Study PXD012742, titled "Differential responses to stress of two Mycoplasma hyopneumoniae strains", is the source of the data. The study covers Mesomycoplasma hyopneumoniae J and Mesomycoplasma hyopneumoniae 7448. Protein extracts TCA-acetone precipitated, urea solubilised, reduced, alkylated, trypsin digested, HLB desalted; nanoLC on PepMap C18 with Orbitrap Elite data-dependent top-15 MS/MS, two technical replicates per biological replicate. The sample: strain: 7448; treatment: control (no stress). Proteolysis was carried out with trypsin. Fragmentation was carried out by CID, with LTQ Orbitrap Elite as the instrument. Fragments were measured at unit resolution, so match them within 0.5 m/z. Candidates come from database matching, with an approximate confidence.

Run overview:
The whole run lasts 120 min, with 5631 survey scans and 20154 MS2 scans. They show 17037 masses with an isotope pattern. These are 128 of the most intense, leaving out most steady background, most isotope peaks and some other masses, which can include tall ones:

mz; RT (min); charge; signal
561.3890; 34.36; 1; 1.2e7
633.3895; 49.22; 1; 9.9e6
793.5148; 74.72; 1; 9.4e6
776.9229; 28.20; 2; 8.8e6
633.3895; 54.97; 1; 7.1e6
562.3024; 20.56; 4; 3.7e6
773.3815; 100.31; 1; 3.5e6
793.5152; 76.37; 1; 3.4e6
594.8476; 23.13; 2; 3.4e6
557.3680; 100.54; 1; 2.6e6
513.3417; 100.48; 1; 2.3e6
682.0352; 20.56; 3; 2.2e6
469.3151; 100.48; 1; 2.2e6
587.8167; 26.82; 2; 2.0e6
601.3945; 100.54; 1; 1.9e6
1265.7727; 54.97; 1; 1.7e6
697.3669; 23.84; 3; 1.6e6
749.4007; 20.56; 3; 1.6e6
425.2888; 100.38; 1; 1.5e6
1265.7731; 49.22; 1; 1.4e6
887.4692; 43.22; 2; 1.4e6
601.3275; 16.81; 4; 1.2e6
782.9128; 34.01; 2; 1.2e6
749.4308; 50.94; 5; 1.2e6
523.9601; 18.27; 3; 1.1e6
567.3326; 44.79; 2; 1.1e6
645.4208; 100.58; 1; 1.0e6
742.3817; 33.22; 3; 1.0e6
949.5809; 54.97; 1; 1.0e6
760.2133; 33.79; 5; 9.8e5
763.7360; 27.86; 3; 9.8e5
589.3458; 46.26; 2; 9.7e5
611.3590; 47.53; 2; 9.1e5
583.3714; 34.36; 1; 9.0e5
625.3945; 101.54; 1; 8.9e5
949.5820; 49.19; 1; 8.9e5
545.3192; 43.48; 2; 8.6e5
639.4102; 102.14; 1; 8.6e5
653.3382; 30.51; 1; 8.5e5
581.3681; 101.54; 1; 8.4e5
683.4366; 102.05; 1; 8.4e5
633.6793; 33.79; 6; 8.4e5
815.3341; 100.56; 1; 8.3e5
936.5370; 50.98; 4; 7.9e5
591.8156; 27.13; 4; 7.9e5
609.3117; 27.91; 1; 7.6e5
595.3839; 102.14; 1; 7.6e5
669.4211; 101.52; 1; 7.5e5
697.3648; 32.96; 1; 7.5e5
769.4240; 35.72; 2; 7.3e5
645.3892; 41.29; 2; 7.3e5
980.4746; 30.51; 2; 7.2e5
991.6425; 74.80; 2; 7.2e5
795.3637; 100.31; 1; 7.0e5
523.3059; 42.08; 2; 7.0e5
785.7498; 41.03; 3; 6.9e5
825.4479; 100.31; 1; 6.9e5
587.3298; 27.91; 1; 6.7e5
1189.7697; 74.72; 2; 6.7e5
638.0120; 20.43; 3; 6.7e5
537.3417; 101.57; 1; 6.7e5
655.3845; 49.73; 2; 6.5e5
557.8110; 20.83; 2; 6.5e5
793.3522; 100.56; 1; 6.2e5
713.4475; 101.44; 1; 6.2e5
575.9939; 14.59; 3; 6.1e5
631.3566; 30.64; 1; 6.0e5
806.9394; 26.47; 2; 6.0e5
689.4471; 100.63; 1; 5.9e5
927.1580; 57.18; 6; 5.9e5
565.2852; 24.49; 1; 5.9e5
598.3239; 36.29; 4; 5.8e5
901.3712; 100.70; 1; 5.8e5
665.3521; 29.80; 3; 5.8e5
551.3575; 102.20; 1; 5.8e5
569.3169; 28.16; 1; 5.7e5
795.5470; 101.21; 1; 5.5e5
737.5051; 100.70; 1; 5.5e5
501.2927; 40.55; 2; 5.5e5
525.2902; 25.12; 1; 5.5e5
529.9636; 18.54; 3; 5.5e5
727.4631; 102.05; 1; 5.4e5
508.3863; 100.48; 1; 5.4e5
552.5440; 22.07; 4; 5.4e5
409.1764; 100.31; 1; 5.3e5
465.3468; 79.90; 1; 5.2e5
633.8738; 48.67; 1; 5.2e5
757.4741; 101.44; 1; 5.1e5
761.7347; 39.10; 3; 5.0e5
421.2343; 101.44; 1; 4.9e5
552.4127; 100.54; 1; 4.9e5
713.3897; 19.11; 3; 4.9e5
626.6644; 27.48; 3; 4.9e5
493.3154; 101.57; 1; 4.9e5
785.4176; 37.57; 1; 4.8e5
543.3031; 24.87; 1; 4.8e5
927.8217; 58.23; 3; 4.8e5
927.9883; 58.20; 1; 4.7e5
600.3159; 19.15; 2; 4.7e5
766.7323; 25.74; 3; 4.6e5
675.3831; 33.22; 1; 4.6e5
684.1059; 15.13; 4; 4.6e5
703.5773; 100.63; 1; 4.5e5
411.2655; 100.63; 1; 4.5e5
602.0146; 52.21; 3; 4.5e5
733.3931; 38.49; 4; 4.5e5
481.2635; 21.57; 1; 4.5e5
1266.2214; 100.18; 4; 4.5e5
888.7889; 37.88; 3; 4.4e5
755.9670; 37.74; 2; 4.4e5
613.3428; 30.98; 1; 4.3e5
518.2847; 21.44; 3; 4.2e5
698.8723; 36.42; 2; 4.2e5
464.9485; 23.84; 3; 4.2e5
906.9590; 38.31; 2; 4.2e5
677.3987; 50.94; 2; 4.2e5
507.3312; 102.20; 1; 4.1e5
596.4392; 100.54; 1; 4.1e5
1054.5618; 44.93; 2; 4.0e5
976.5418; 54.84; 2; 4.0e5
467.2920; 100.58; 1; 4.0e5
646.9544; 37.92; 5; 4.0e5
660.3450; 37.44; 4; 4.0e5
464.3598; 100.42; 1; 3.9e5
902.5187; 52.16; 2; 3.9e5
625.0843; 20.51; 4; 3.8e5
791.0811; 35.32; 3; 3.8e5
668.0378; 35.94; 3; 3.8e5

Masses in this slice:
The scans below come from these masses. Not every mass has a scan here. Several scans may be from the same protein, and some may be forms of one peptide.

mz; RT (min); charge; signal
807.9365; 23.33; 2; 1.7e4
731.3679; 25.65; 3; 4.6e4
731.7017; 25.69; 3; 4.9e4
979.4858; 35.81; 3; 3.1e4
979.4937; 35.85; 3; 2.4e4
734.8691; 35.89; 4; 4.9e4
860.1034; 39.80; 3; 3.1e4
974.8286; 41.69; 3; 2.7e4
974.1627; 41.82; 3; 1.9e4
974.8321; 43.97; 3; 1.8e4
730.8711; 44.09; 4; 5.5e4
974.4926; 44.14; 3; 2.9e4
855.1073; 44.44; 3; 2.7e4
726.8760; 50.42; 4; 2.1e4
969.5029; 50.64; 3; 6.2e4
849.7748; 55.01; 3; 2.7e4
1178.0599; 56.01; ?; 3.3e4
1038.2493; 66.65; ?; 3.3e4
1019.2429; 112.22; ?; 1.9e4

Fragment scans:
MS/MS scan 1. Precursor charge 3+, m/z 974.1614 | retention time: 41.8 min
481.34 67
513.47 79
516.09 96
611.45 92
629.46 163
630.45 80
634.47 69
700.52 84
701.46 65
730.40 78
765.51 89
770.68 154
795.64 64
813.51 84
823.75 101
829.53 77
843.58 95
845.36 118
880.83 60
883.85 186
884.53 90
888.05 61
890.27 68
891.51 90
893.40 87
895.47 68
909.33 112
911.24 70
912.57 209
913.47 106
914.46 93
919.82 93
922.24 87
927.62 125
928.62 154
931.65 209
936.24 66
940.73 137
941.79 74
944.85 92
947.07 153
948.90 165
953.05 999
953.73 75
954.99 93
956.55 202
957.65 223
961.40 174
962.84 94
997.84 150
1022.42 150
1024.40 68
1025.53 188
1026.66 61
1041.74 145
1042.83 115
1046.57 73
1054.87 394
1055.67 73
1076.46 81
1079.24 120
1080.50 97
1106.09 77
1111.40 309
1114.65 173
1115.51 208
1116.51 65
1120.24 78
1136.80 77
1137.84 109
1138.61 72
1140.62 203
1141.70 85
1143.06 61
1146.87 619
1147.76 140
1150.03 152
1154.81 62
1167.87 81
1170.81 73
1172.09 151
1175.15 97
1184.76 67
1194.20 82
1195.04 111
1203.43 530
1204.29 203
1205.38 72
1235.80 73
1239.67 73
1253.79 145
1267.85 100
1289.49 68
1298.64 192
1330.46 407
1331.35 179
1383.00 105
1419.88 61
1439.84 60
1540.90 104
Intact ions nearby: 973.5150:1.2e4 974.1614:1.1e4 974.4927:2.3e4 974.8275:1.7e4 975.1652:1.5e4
Candidates:
  ANSDKIALNNIGAVTNALDLM(ox)MEKDSR (65%)
  ANSDKIALNNIGAVTNALDLMM(ox)EKDSR (30%)
Source protein: Pyruvate dehydrogenase (pdhB, Q4A8P8)
Peak annotations, assuming the first: 634.47 (y5), 765.51 (y6), 912.57 (y7), 1025.53 (y8), 513.47 (y8++), 1140.62 (y9), 1253.79 (y10), 770.68 (y13++), 940.73 (y17++), 997.84 (y18++), 1054.87 (y19++), 1111.40 (y20++), 1146.87 (y21++), 1203.43 (y22++), 845.36 (y23+++), 629.46 (b6), 700.52 (b7), 813.51 (b8), 927.62 (b9), 1041.74 (b10), 1154.81 (b11), 948.90 (b19++), 1330.46 (b25++), 895.47 (y7-NH3), 1235.80 (y10-H2O), 611.45 (b6-H2O), 795.64 (b8-H2O), 1136.80 (b11-H2O), 883.85 (y24+++ or y16++), 630.45 (b6 isotope), 913.47 (y7 isotope), 1026.66 (y8 isotope), 1042.83 (b10 isotope), 1141.70 (y9 isotope)

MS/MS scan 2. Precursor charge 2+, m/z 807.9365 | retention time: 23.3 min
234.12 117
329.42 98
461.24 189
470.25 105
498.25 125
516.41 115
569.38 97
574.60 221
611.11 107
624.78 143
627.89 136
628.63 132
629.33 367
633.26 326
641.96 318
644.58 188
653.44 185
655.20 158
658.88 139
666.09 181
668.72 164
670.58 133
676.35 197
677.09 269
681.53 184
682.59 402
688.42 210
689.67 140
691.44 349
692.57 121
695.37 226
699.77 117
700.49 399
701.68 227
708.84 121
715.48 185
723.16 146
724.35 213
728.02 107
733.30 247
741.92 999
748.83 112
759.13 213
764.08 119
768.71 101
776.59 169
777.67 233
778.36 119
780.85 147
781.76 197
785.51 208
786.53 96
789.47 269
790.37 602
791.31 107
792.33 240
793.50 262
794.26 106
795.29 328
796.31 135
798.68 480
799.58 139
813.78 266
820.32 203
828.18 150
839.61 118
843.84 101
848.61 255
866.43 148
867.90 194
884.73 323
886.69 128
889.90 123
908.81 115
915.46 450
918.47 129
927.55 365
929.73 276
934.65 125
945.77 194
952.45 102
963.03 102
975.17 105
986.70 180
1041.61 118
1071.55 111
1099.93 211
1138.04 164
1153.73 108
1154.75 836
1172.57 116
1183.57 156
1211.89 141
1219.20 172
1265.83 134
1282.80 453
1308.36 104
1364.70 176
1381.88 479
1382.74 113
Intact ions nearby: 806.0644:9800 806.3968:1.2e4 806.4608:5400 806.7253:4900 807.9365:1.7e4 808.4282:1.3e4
Candidates:
  ANSDKIALNNIGAVTN (99%)
Source protein: Pyruvate dehydrogenase (pdhB, Q4A8P8)
Peak annotations: 234.12 (y2), 461.24 (y5), 688.42 (y7), 915.46 (y9), 986.70 (y10), 715.48 (y14++), 516.41 (b5), 629.33 (b6), 700.49 (b7), 927.55 (b9), 1041.61 (b10), 1154.75 (b11), 1282.80 (b13), 641.96 (b13++), 1381.88 (b14), 691.44 (b14++), 741.92 (b15++), 498.25 (b5-H2O), 798.68 (precursor-H2O++), 701.68 (b7 isotope), 1382.74 (b14 isotope)

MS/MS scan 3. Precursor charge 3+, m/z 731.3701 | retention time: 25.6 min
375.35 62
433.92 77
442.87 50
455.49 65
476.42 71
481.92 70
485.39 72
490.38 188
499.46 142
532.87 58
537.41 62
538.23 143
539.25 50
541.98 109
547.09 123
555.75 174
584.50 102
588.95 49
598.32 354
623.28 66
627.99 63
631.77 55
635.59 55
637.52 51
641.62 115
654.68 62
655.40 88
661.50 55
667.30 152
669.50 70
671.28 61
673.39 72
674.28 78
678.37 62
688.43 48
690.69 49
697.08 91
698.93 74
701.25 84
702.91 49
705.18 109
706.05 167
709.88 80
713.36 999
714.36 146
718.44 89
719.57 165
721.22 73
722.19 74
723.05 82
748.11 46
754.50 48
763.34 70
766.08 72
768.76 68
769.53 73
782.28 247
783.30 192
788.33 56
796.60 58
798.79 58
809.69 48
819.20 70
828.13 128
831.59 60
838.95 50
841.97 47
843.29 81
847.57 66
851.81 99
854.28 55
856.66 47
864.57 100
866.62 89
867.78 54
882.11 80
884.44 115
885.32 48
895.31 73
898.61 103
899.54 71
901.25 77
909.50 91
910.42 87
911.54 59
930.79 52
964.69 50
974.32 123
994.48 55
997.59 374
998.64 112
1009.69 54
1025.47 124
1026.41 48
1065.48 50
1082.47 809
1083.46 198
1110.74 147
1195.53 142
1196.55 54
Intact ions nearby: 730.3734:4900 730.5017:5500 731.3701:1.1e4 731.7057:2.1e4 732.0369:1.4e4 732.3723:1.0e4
Candidates:
  KVLNEAQTLIGDQDEYEAR (99%)
Source protein: Thymidine kinase (tdk, Q4A7B8)
Peak annotations: 538.23 (y4), 667.30 (y5), 782.28 (y6), 910.42 (y7), 1025.47 (y8), 1082.47 (y9), 541.98 (y9++), 1195.53 (y10), 598.32 (y10++), 655.40 (b6), 884.44 (b8), 997.59 (b9), 499.46 (b9++), 1110.74 (b10), 555.75 (b10++), 584.50 (b11++), 706.05 (b13++), 828.13 (b15++), 909.50 (b16++), 490.38 (b9-H2O++), 539.25 (y4 isotope), 885.32 (b8 isotope), 911.54 (y7 isotope), 998.64 (b9 isotope), 1026.41 (y8 isotope), 1083.46 (y9 isotope), 1196.55 (y10 isotope)

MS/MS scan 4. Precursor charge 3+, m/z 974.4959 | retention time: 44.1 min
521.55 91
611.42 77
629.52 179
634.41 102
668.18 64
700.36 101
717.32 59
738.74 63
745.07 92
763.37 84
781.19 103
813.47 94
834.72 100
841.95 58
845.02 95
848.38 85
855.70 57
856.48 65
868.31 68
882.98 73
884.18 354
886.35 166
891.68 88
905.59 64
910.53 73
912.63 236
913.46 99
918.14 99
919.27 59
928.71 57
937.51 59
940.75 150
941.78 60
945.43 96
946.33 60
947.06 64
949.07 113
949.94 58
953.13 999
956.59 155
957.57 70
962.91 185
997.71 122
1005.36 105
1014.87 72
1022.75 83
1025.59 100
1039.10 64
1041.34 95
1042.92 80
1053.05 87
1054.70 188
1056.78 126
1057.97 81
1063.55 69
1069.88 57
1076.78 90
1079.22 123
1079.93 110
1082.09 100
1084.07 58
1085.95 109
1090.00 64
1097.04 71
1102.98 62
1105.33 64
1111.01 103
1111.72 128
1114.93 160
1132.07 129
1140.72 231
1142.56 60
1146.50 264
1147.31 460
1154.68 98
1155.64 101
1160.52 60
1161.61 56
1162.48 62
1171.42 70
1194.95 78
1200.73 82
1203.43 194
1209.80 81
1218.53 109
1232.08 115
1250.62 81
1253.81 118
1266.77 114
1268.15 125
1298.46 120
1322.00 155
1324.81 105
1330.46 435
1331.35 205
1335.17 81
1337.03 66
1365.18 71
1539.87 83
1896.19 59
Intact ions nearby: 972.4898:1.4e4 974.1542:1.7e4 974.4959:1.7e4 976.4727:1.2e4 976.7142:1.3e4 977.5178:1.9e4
Candidates:
  ANSDKIALN(deam)NIGAVTNALDLMM(ox)EKDSR (40%)
  ANSDKIALNNIGAVTNALDLMM(ox)EKDSR with an M+1 precursor (20%)
  ANSDKIALNN(deam)IGAVTNALDLMM(ox)EKDSR (15%)
  ANSDKIALN(deam)NIGAVTNALDLM(ox)MEKDSR (10%)
Source protein: Pyruvate dehydrogenase (pdhB, Q4A8P8)
Peak annotations, assuming the first: 634.41 (y5), 912.63 (y7), 1025.59 (y8), 1140.72 (y9), 1253.81 (y10), 1324.81 (y11), 1539.87 (y13), 855.70 (y15++), 997.71 (y18++), 1111.72 (y20++), 1147.31 (y21++), 1268.15 (y23++), 629.52 (b6), 700.36 (b7), 813.47 (b8), 928.71 (b9), 1155.64 (b11), 891.68 (b18++), 949.07 (b19++), 1330.46 (b25++), 611.42 (b6-H2O), 1322.00 (b25-H2O++), 884.18 (y16++ or y24+++), 913.46 (y7 isotope)

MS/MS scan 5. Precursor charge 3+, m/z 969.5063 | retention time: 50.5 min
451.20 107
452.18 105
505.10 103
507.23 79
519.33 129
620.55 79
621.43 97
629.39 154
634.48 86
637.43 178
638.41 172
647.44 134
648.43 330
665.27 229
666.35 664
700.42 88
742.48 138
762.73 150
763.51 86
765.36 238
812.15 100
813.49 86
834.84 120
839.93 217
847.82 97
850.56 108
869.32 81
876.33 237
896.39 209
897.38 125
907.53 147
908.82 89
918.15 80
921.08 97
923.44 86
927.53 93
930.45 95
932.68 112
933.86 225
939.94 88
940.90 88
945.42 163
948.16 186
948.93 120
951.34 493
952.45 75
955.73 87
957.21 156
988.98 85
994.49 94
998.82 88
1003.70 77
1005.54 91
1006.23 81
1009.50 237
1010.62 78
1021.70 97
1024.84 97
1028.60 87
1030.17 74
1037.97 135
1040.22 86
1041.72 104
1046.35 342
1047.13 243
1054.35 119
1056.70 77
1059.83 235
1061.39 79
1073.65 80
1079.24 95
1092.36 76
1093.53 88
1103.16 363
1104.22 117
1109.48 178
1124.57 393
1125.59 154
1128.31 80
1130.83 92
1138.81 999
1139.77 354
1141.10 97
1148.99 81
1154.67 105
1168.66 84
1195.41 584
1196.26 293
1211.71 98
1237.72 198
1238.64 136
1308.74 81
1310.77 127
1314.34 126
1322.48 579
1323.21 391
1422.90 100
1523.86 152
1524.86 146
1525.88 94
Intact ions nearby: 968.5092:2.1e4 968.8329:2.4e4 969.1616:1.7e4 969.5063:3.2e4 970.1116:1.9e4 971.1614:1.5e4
Candidates:
  ANSDKIALNNIGAVTN(deam)ALDLMMEKDSR with an M+1 precursor (75%)
  ANSDKIALNNIGAVTNALDLMMEKDSR with an M+2 precursor (10%)
Source protein: Pyruvate dehydrogenase (pdhB, Q4A8P8)
Peak annotations, assuming the first: 634.48 (y5), 765.36 (y6), 896.39 (y7), 1009.50 (y8), 1124.57 (y9), 1237.72 (y10), 1308.74 (y11), 1138.81 (y21++), 1195.41 (y22++), 629.39 (b6), 700.42 (b7), 813.49 (b8), 927.53 (b9), 1154.67 (b11), 1211.71 (b12), 1005.54 (b20++), 1322.48 (b25++), 897.38 (y7 isotope), 1010.62 (y8 isotope), 1125.59 (y9 isotope), 1238.64 (y10 isotope)

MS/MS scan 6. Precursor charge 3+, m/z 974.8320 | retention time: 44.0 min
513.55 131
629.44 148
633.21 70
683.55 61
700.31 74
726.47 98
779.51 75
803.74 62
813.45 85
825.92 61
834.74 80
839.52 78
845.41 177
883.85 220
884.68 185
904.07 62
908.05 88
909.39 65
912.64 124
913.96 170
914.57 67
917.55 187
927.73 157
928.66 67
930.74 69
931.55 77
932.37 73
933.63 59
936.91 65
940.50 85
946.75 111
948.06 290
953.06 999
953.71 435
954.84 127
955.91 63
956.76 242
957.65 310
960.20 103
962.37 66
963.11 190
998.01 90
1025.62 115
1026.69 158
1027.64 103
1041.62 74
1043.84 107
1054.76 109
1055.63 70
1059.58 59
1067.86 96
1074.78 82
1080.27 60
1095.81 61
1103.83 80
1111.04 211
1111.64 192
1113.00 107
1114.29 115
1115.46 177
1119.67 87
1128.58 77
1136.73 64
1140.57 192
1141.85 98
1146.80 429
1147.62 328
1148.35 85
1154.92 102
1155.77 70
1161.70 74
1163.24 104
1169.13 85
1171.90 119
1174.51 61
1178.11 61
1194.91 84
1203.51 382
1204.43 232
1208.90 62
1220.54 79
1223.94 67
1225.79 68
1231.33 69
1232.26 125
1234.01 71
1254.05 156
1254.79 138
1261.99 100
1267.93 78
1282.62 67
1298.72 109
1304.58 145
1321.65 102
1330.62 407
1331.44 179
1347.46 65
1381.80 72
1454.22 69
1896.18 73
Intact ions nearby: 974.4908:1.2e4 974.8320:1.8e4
Candidates:
  ANSDKIALNNIGAVTNALDLMM(ox)EKDSR with an M+2 precursor (45%)
  ANSDKIALNNIGAVTNALDLM(ox)MEKDSR with an M+2 precursor (40%)
  ANSDKIALNNIGAVTN(deam)ALDLMM(ox)EKDSR with an M+1 precursor (10%)
Source protein: Pyruvate dehydrogenase (pdhB, Q4A8P8)
Peak annotations, assuming the first: 912.64 (y7), 1025.62 (y8), 513.55 (y8++), 1140.57 (y9), 1054.76 (y19++), 1111.04 (y20++), 1146.80 (y21++), 1203.51 (y22++), 845.41 (y23+++), 629.44 (b6), 700.31 (b7), 813.45 (b8), 927.73 (b9), 1041.62 (b10), 1154.92 (b11), 1282.62 (b13), 1381.80 (b14), 834.74 (b17++), 1896.18 (b19), 1208.90 (b23++), 1330.62 (b25++), 683.55 (b7-NH3), 1136.73 (b11-H2O), 883.85 (y24+++ or y16++), 928.66 (b9 isotope), 1155.77 (b11 isotope)

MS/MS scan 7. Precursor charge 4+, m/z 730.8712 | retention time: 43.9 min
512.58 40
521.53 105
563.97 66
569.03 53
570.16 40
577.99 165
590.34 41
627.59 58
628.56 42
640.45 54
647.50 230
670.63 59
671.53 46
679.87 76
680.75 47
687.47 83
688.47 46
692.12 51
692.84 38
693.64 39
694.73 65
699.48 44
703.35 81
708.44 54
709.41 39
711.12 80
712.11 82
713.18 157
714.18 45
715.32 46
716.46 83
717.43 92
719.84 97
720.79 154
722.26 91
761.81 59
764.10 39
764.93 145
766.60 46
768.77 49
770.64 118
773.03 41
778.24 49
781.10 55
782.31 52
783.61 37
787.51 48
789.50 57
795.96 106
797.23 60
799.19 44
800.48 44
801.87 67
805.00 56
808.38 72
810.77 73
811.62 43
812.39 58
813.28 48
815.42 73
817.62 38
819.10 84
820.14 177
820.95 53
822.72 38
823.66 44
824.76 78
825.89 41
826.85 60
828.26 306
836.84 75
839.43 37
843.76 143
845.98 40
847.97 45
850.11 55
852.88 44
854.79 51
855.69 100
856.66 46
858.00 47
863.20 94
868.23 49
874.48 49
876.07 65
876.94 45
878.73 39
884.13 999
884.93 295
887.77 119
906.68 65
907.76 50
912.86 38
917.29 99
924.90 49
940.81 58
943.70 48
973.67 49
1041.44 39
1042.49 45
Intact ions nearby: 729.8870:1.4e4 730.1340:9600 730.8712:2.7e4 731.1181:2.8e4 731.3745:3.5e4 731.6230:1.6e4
Candidates:
  ANSDKIALNNIGAVTNALDLM(ox)MEKDSR (50%)
  ANSDKIALNNIGAVTNALDLMM(ox)EKDSR (35%)
Source protein: Pyruvate dehydrogenase (pdhB, Q4A8P8)
Peak annotations, assuming the first: 719.84 (y12++), 770.64 (y13++), 820.14 (y14++), 855.69 (y15++), 884.13 (y16++), 764.93 (y21+++), 1041.44 (b10), 521.53 (b10++), 577.99 (b11++)

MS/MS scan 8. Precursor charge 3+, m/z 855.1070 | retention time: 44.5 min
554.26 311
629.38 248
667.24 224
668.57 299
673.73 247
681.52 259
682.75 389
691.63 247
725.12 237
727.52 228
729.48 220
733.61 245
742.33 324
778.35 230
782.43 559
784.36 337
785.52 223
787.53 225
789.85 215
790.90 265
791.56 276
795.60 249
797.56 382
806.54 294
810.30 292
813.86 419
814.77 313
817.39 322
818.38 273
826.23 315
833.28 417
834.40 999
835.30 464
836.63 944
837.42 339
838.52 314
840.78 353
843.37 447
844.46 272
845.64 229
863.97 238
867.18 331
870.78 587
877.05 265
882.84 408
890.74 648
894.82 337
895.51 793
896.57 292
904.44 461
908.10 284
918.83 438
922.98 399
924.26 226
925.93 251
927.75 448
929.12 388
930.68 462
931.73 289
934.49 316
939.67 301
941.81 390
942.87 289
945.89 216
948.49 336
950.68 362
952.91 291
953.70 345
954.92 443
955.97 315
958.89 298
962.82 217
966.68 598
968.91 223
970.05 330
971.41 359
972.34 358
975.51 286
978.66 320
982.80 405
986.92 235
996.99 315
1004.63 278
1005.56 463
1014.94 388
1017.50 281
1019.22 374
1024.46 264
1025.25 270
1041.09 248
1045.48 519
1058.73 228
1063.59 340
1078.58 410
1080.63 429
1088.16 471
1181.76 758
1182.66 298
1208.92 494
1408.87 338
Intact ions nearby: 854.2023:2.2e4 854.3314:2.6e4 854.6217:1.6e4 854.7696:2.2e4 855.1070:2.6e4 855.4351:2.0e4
Candidates:
  ANSDKIALNNIGAVTNALDLM(ox)MEK with an M+1 precursor (75%)
  ANSDKIALNNIGAVTNALDLMM(ox)EK with an M+1 precursor (25%)
Source protein: Pyruvate dehydrogenase (pdhB, Q4A8P8)
Peak annotations, assuming the first: 554.26 (y4), 782.43 (y6), 895.51 (y7), 966.68 (y8), 1080.63 (y9), 1181.76 (y10), 1408.87 (y13), 1024.46 (y19++), 1088.16 (y20++), 629.38 (b6), 927.75 (b9), 691.63 (b14++), 742.33 (b15++), 1208.92 (b23++), 795.60 (b8-H2O), 896.57 (y7 isotope), 1182.66 (y10 isotope)

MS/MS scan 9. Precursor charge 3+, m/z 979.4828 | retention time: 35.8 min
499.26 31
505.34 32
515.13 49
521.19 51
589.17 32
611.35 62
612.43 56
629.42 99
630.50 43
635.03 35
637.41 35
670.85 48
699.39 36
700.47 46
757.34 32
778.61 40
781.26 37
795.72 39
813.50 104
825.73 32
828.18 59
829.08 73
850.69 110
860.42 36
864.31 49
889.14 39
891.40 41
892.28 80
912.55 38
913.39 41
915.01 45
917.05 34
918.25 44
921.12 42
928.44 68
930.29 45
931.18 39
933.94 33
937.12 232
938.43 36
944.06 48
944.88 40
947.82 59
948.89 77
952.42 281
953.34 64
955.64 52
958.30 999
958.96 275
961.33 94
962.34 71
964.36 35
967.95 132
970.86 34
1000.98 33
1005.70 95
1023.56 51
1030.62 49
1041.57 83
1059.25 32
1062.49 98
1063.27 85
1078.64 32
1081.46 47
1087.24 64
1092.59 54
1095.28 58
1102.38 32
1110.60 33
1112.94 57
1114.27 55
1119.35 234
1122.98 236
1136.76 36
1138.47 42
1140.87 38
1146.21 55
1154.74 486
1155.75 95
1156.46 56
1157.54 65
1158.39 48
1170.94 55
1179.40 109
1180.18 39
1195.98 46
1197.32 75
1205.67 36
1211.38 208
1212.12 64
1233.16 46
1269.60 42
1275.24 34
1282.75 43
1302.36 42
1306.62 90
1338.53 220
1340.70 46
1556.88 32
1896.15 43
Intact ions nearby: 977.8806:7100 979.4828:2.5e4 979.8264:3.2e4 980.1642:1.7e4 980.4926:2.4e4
Relative to scan 2, the neutral mass is about 1321.57 Da heavier. Recurring here: that scan's b6, b7 and b13.
Candidates:
  ANSDKIALNNIGAVTNALDLM(ox)M(ox)EKDSR (99%)
Source protein: Pyruvate dehydrogenase (pdhB, Q4A8P8)
Peak annotations: 505.34 (y4), 928.44 (y7), 1269.60 (y10), 1340.70 (y11), 778.61 (y13++), 1005.70 (y18++), 1062.49 (y19++), 1119.35 (y20++), 1211.38 (y22++), 1275.24 (y23++), 850.69 (y23+++), 629.42 (b6), 700.47 (b7), 813.50 (b8), 1282.75 (b13), 1078.64 (b21++), 1338.53 (b25++), 499.26 (b5-NH3), 611.35 (b6-H2O), 1136.76 (b11-H2O), 1041.57 (y8 or b10), 1154.74 (y21++ or b11), 630.50 (b6 isotope)

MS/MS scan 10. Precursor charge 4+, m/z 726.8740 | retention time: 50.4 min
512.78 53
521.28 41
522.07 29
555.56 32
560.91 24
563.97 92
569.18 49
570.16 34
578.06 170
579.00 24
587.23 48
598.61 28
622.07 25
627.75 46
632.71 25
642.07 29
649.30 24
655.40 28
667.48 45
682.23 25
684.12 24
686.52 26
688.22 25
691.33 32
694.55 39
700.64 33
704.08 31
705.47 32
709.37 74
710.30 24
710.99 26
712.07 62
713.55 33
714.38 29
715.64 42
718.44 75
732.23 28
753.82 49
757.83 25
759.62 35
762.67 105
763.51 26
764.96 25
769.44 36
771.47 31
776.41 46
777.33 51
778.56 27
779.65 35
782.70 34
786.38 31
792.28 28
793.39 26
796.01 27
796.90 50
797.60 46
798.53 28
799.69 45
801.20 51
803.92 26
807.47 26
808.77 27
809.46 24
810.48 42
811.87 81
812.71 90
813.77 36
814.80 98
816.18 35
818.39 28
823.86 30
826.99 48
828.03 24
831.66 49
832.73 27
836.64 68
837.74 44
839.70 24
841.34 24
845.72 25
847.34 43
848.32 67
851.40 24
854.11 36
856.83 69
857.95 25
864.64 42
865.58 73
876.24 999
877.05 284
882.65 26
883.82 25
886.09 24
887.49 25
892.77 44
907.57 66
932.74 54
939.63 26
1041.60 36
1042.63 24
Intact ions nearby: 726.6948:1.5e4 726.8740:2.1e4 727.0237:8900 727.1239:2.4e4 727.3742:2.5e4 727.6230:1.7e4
Candidates:
  ANSDKIALNNIGAVTNALDLMMEKDSR (95%)
Source protein: Pyruvate dehydrogenase (pdhB, Q4A8P8)
Peak annotations: 762.67 (y13++), 811.87 (y14++), 876.24 (y16++), 1041.60 (b10), 578.06 (b11++), 1042.63 (b10 isotope)

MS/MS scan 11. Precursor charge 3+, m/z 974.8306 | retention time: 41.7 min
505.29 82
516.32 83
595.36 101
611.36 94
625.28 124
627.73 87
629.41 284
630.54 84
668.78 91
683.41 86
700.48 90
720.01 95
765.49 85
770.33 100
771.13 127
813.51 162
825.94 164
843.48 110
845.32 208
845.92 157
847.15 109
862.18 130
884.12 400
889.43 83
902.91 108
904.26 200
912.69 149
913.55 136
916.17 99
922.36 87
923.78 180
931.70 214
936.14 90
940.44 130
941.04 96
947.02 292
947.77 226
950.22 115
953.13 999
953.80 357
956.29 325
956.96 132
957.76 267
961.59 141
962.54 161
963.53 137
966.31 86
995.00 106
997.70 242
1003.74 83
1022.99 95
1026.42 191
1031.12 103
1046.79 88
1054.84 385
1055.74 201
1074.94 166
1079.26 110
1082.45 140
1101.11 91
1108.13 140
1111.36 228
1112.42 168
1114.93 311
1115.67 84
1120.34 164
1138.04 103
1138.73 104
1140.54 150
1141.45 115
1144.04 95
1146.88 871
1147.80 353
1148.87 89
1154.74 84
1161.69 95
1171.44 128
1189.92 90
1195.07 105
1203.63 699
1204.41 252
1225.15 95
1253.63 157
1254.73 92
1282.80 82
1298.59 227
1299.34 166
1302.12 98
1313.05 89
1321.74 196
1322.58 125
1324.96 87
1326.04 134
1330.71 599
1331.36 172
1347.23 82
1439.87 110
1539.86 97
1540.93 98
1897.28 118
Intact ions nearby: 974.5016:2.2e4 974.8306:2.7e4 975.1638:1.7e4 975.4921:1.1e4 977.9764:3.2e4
Candidates:
  ANSDKIALNNIGAVTN(deam)ALDLM(ox)MEKDSR with an M+1 precursor (40%)
  ANSDKIALN(deam)NIGAVTNALDLM(ox)MEKDSR with an M+1 precursor (25%)
  ANSDKIALNN(deam)IGAVTNALDLM(ox)MEKDSR with an M+1 precursor (15%)
  ANSDKIALNNIGAVTNALDLM(ox)MEKDSR with an M+2 precursor (5%)
Source protein: Pyruvate dehydrogenase (pdhB, Q4A8P8)
Peak annotations, assuming the first: 505.29 (y4), 765.49 (y6), 1140.54 (y9), 1253.63 (y10), 771.13 (y13++), 941.04 (y17++), 1054.84 (y19++), 1146.88 (y21++), 1203.63 (y22++), 516.32 (b5), 629.41 (b6), 700.48 (b7), 813.51 (b8), 1154.74 (b11), 1282.80 (b13), 1079.26 (b21++), 1330.71 (b25++), 611.36 (b6-H2O), 884.12 (y24+++ or y16++), 630.54 (b6 isotope), 1141.45 (y9 isotope), 1254.73 (y10 isotope)

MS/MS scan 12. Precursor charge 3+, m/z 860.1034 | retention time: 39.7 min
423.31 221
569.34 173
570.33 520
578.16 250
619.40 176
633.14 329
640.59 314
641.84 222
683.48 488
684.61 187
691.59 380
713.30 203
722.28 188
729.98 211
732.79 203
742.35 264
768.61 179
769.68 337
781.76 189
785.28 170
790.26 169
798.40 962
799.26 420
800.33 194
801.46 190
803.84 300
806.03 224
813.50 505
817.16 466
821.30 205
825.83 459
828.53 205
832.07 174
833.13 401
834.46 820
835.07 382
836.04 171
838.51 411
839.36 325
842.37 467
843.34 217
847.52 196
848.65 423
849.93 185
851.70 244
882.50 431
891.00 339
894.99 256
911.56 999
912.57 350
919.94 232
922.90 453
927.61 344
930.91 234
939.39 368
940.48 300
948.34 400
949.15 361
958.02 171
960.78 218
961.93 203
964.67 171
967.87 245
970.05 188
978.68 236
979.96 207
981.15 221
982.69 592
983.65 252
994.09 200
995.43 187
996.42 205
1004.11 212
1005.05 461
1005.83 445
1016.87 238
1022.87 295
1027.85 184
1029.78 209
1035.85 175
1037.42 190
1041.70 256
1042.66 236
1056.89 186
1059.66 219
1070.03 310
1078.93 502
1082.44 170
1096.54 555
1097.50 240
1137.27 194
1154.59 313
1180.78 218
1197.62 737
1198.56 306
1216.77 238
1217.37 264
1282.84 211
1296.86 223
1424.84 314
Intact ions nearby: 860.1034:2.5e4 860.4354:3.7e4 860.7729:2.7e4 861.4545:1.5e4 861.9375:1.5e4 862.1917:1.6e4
Relative to scan 9, this peptide measures about 358.14 Da lighter. Recurring here: that scan's b8, b13 and b21++. Moved by the same mass: that scan's y7 to 570.33 (y4 here), y10 to 911.56 (y7 here).
Candidates:
  ANSDKIALNNIGAVTNALDLM(ox)M(ox)EK (99%)
Source protein: Pyruvate dehydrogenase (pdhB, Q4A8P8)
Peak annotations: 423.31 (y3), 570.33 (y4), 683.48 (y5), 798.40 (y6), 911.56 (y7), 1096.54 (y9), 1197.62 (y10), 1424.84 (y13), 813.50 (b8), 927.61 (b9), 1041.70 (b10), 578.16 (b11++), 1282.84 (b13), 641.84 (b13++), 691.59 (b14++), 834.46 (b17++), 891.00 (b18++), 1005.05 (b20++), 1078.93 (b21++), 1216.77 (b23++), 769.68 (y14++ or y21+++), 799.26 (y6 isotope), 912.57 (y7 isotope), 1097.50 (y9 isotope), 1198.56 (y10 isotope)

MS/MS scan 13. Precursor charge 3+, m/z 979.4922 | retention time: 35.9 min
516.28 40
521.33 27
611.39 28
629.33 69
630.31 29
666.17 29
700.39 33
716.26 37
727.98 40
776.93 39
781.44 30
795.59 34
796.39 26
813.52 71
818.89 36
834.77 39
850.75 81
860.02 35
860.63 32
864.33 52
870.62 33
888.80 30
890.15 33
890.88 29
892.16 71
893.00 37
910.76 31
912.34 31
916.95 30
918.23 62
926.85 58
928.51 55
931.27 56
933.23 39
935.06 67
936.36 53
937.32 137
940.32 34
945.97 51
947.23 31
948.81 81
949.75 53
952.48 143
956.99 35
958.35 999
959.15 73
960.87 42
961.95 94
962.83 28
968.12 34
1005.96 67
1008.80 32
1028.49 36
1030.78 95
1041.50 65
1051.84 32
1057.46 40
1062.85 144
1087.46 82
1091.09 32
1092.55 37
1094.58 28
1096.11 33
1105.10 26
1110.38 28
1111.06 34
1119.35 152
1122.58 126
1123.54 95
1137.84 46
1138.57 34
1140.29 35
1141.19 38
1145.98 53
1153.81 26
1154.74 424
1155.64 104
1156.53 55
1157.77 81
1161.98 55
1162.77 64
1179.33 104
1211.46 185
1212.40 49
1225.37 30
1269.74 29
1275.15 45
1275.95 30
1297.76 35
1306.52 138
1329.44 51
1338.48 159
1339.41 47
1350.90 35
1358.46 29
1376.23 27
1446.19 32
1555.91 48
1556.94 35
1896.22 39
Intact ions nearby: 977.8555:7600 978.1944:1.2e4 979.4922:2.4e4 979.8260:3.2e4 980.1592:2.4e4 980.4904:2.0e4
Same precursor as scan 9 and at about the same time. Shared peaks include scan 9's b8, b25++, y7, y10, y19++, y20++, y23++ and y23+++.
Candidates:
  ANSDKIALNNIGAVTNALDLM(ox)M(ox)EKDSR (99%)
Source protein: Pyruvate dehydrogenase (pdhB, Q4A8P8)
Peak annotations: 781.44 (y6), 928.51 (y7), 1269.74 (y10), 892.16 (y16++), 1062.85 (y19++), 1119.35 (y20++), 1275.15 (y23++), 850.75 (y23+++), 1376.23 (y25++), 516.28 (b5), 629.33 (b6), 700.39 (b7), 813.52 (b8), 1338.48 (b25++), 611.39 (b6-H2O), 948.81 (b19++ or y17++), 1154.74 (b11 or y21++), 1211.46 (y22++ or b12), 630.31 (b6 isotope)

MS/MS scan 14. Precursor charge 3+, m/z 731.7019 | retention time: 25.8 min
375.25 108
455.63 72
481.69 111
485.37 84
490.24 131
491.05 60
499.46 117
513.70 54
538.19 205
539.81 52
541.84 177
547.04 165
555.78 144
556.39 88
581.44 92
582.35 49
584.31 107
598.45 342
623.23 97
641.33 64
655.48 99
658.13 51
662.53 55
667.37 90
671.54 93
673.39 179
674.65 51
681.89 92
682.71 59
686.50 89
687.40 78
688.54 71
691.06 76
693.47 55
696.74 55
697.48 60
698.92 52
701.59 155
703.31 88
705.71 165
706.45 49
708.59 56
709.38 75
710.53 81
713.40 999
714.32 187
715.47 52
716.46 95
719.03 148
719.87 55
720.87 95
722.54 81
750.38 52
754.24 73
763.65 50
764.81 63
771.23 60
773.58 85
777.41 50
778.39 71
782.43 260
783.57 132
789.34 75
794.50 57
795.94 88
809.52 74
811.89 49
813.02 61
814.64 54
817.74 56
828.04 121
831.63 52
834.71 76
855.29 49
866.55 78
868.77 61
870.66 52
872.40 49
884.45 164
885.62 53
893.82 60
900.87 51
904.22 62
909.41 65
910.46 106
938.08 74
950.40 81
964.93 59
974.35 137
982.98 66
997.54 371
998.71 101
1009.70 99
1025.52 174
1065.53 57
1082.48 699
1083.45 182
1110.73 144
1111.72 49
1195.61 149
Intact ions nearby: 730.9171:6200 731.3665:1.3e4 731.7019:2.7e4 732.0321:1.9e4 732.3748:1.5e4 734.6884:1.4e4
Candidates:
  KVLNEAQTLIGDQDEYEAR with an M+1 precursor (99%)
Source protein: Thymidine kinase (tdk, Q4A7B8)
Peak annotations: 375.25 (y3), 538.19 (y4), 667.37 (y5), 782.43 (y6), 910.46 (y7), 1025.52 (y8), 1082.48 (y9), 541.84 (y9++), 1195.61 (y10), 598.45 (y10++), 655.48 (b6), 997.54 (b9), 499.46 (b9++), 1110.73 (b10), 828.04 (b15++), 1009.70 (b18++), 866.55 (b8-H2O), 547.04 (b10-H2O++), 584.31 (b11++ or b5), 705.71 (y12++ or b13++), 998.71 (b9 isotope), 1083.45 (y9 isotope), 1111.72 (b10 isotope)

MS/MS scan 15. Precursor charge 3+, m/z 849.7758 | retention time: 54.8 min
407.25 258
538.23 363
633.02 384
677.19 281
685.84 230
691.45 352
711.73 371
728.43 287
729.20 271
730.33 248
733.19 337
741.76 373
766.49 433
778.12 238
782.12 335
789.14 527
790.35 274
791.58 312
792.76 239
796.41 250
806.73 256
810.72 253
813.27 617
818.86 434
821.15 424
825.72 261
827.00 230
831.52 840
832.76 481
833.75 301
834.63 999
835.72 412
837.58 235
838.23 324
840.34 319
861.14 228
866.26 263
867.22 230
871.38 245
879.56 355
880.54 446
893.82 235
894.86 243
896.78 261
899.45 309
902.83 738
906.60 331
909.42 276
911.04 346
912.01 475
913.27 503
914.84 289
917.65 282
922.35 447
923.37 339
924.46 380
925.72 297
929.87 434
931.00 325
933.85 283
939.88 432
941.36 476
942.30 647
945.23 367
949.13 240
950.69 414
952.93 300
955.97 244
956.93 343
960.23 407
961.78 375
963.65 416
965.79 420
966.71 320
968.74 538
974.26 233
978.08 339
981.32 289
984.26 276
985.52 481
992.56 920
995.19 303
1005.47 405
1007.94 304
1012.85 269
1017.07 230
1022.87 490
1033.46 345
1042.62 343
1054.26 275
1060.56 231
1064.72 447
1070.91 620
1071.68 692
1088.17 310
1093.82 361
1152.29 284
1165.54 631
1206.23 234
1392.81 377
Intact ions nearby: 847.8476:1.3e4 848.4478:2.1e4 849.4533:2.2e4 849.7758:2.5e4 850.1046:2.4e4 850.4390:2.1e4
Candidates:
  ANSDKIALNN(deam)IGAVTNALDLMMEK (30%)
  ANSDKIALN(deam)NIGAVTNALDLMMEK (25%)
  ANSDKIALNNIGAVTNALDLMMEK with an M+1 precursor (25%)
  AN(deam)SDKIALNNIGAVTNALDLMMEK (5%)
Source protein: Pyruvate dehydrogenase (pdhB, Q4A8P8)
Peak annotations, assuming the first: 407.25 (y3), 538.23 (y4), 766.49 (y6), 879.56 (y7), 950.69 (y8), 1064.72 (y9), 1165.54 (y10), 1392.81 (y13), 924.46 (y17++), 960.23 (y18++), 1042.62 (b10), 949.13 (b19++), 1005.47 (b20++), 796.41 (b8-NH3)

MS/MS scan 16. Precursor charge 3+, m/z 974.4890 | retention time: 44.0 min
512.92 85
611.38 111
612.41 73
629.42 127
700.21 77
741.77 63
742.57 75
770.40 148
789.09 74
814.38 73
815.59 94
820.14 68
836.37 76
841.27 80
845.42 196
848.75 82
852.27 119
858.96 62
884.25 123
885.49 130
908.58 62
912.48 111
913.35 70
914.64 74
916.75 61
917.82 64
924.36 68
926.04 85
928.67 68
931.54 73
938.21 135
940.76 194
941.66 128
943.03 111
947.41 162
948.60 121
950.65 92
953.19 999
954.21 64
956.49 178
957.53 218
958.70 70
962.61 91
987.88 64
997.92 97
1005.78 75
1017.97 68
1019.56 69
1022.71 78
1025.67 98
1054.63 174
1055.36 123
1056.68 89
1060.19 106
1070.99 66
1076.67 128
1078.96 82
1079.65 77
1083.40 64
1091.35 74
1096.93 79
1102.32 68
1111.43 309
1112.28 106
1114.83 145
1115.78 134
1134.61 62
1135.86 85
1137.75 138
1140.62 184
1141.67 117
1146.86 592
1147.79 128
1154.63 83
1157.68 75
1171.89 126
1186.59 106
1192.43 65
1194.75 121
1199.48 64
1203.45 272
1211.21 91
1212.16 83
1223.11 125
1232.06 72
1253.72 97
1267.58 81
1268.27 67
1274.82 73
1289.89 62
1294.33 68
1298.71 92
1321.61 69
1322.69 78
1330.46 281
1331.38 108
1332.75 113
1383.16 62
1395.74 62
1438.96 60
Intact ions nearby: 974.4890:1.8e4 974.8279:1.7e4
Candidates:
  ANSDKIALNN(deam)IGAVTNALDLMM(ox)EKDSR (25%)
  ANSDKIALN(deam)NIGAVTNALDLMM(ox)EKDSR (20%)
  ANSDKIALNNIGAVTN(deam)ALDLMM(ox)EKDSR (20%)
  ANSDKIALN(deam)NIGAVTNALDLM(ox)MEKDSR (20%)
Source protein: Pyruvate dehydrogenase (pdhB, Q4A8P8), if the peptide is right
Peak annotations, assuming the first: 912.48 (y7), 1140.62 (y9), 1253.72 (y10), 770.40 (y13++), 820.14 (y14++), 997.92 (y18++), 1055.36 (y19++), 1111.43 (y20++), 1146.86 (y21++), 1267.58 (y23++), 629.42 (b6), 742.57 (b15++), 611.38 (b6-H2O), 1194.75 (y22-H2O++ or b12-H2O), 913.35 (y7 isotope), 1141.67 (y9 isotope)

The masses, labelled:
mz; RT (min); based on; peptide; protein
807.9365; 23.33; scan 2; ANSDKIALNNIGAVTN; pdhB
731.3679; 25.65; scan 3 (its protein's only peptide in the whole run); KVLNEAQTLIGDQDEYEAR; tdk (rests on one peptide)
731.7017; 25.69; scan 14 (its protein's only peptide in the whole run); KVLNEAQTLIGDQDEYEAR with an M+1 precursor; tdk (rests on one peptide)
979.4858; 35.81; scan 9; ANSDKIALNNIGAVTNALDLM(ox)M(ox)EKDSR; pdhB
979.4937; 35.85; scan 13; ANSDKIALNNIGAVTNALDLM(ox)M(ox)EKDSR; pdhB
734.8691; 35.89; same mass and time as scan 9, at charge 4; ANSDKIALNNIGAVTNALDLM(ox)M(ox)EKDSR; pdhB
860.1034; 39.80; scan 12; ANSDKIALNNIGAVTNALDLM(ox)M(ox)EK; pdhB
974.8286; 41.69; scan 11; ANSDKIALNNIGAVTN(deam)ALDLM(ox)MEKDSR with an M+1 precursor (uncertain); pdhB
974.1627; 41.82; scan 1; ANSDKIALNNIGAVTNALDLM(ox)MEKDSR (site uncertain); pdhB
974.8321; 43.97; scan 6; ANSDKIALNNIGAVTNALDLMM(ox)EKDSR with an M+2 precursor (modification uncertain); pdhB
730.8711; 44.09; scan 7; ANSDKIALNNIGAVTNALDLM(ox)MEKDSR (site uncertain); pdhB
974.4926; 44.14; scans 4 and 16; ANSDKIALN(deam)NIGAVTNALDLMM(ox)EKDSR (modification uncertain); pdhB
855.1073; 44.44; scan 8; ANSDKIALNNIGAVTNALDLM(ox)MEK with an M+1 precursor (site uncertain); pdhB
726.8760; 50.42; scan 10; ANSDKIALNNIGAVTNALDLMMEKDSR; pdhB
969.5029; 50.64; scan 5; ANSDKIALNNIGAVTN(deam)ALDLMMEKDSR with an M+1 precursor (uncertain); pdhB
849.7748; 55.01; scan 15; ANSDKIALNN(deam)IGAVTNALDLMMEK (uncertain); pdhB
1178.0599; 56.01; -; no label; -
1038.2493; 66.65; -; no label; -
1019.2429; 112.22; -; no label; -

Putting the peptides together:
- Scans 1, 2, 4, 5, 6, 7, 8, 9, 10, 11, 12, 13 and 15: 3 peptides of Pyruvate dehydrogenase (pdhB, Q4A8P8). These scans cover residues 2-28 of its 334 residues. Scan 16 may belong here too.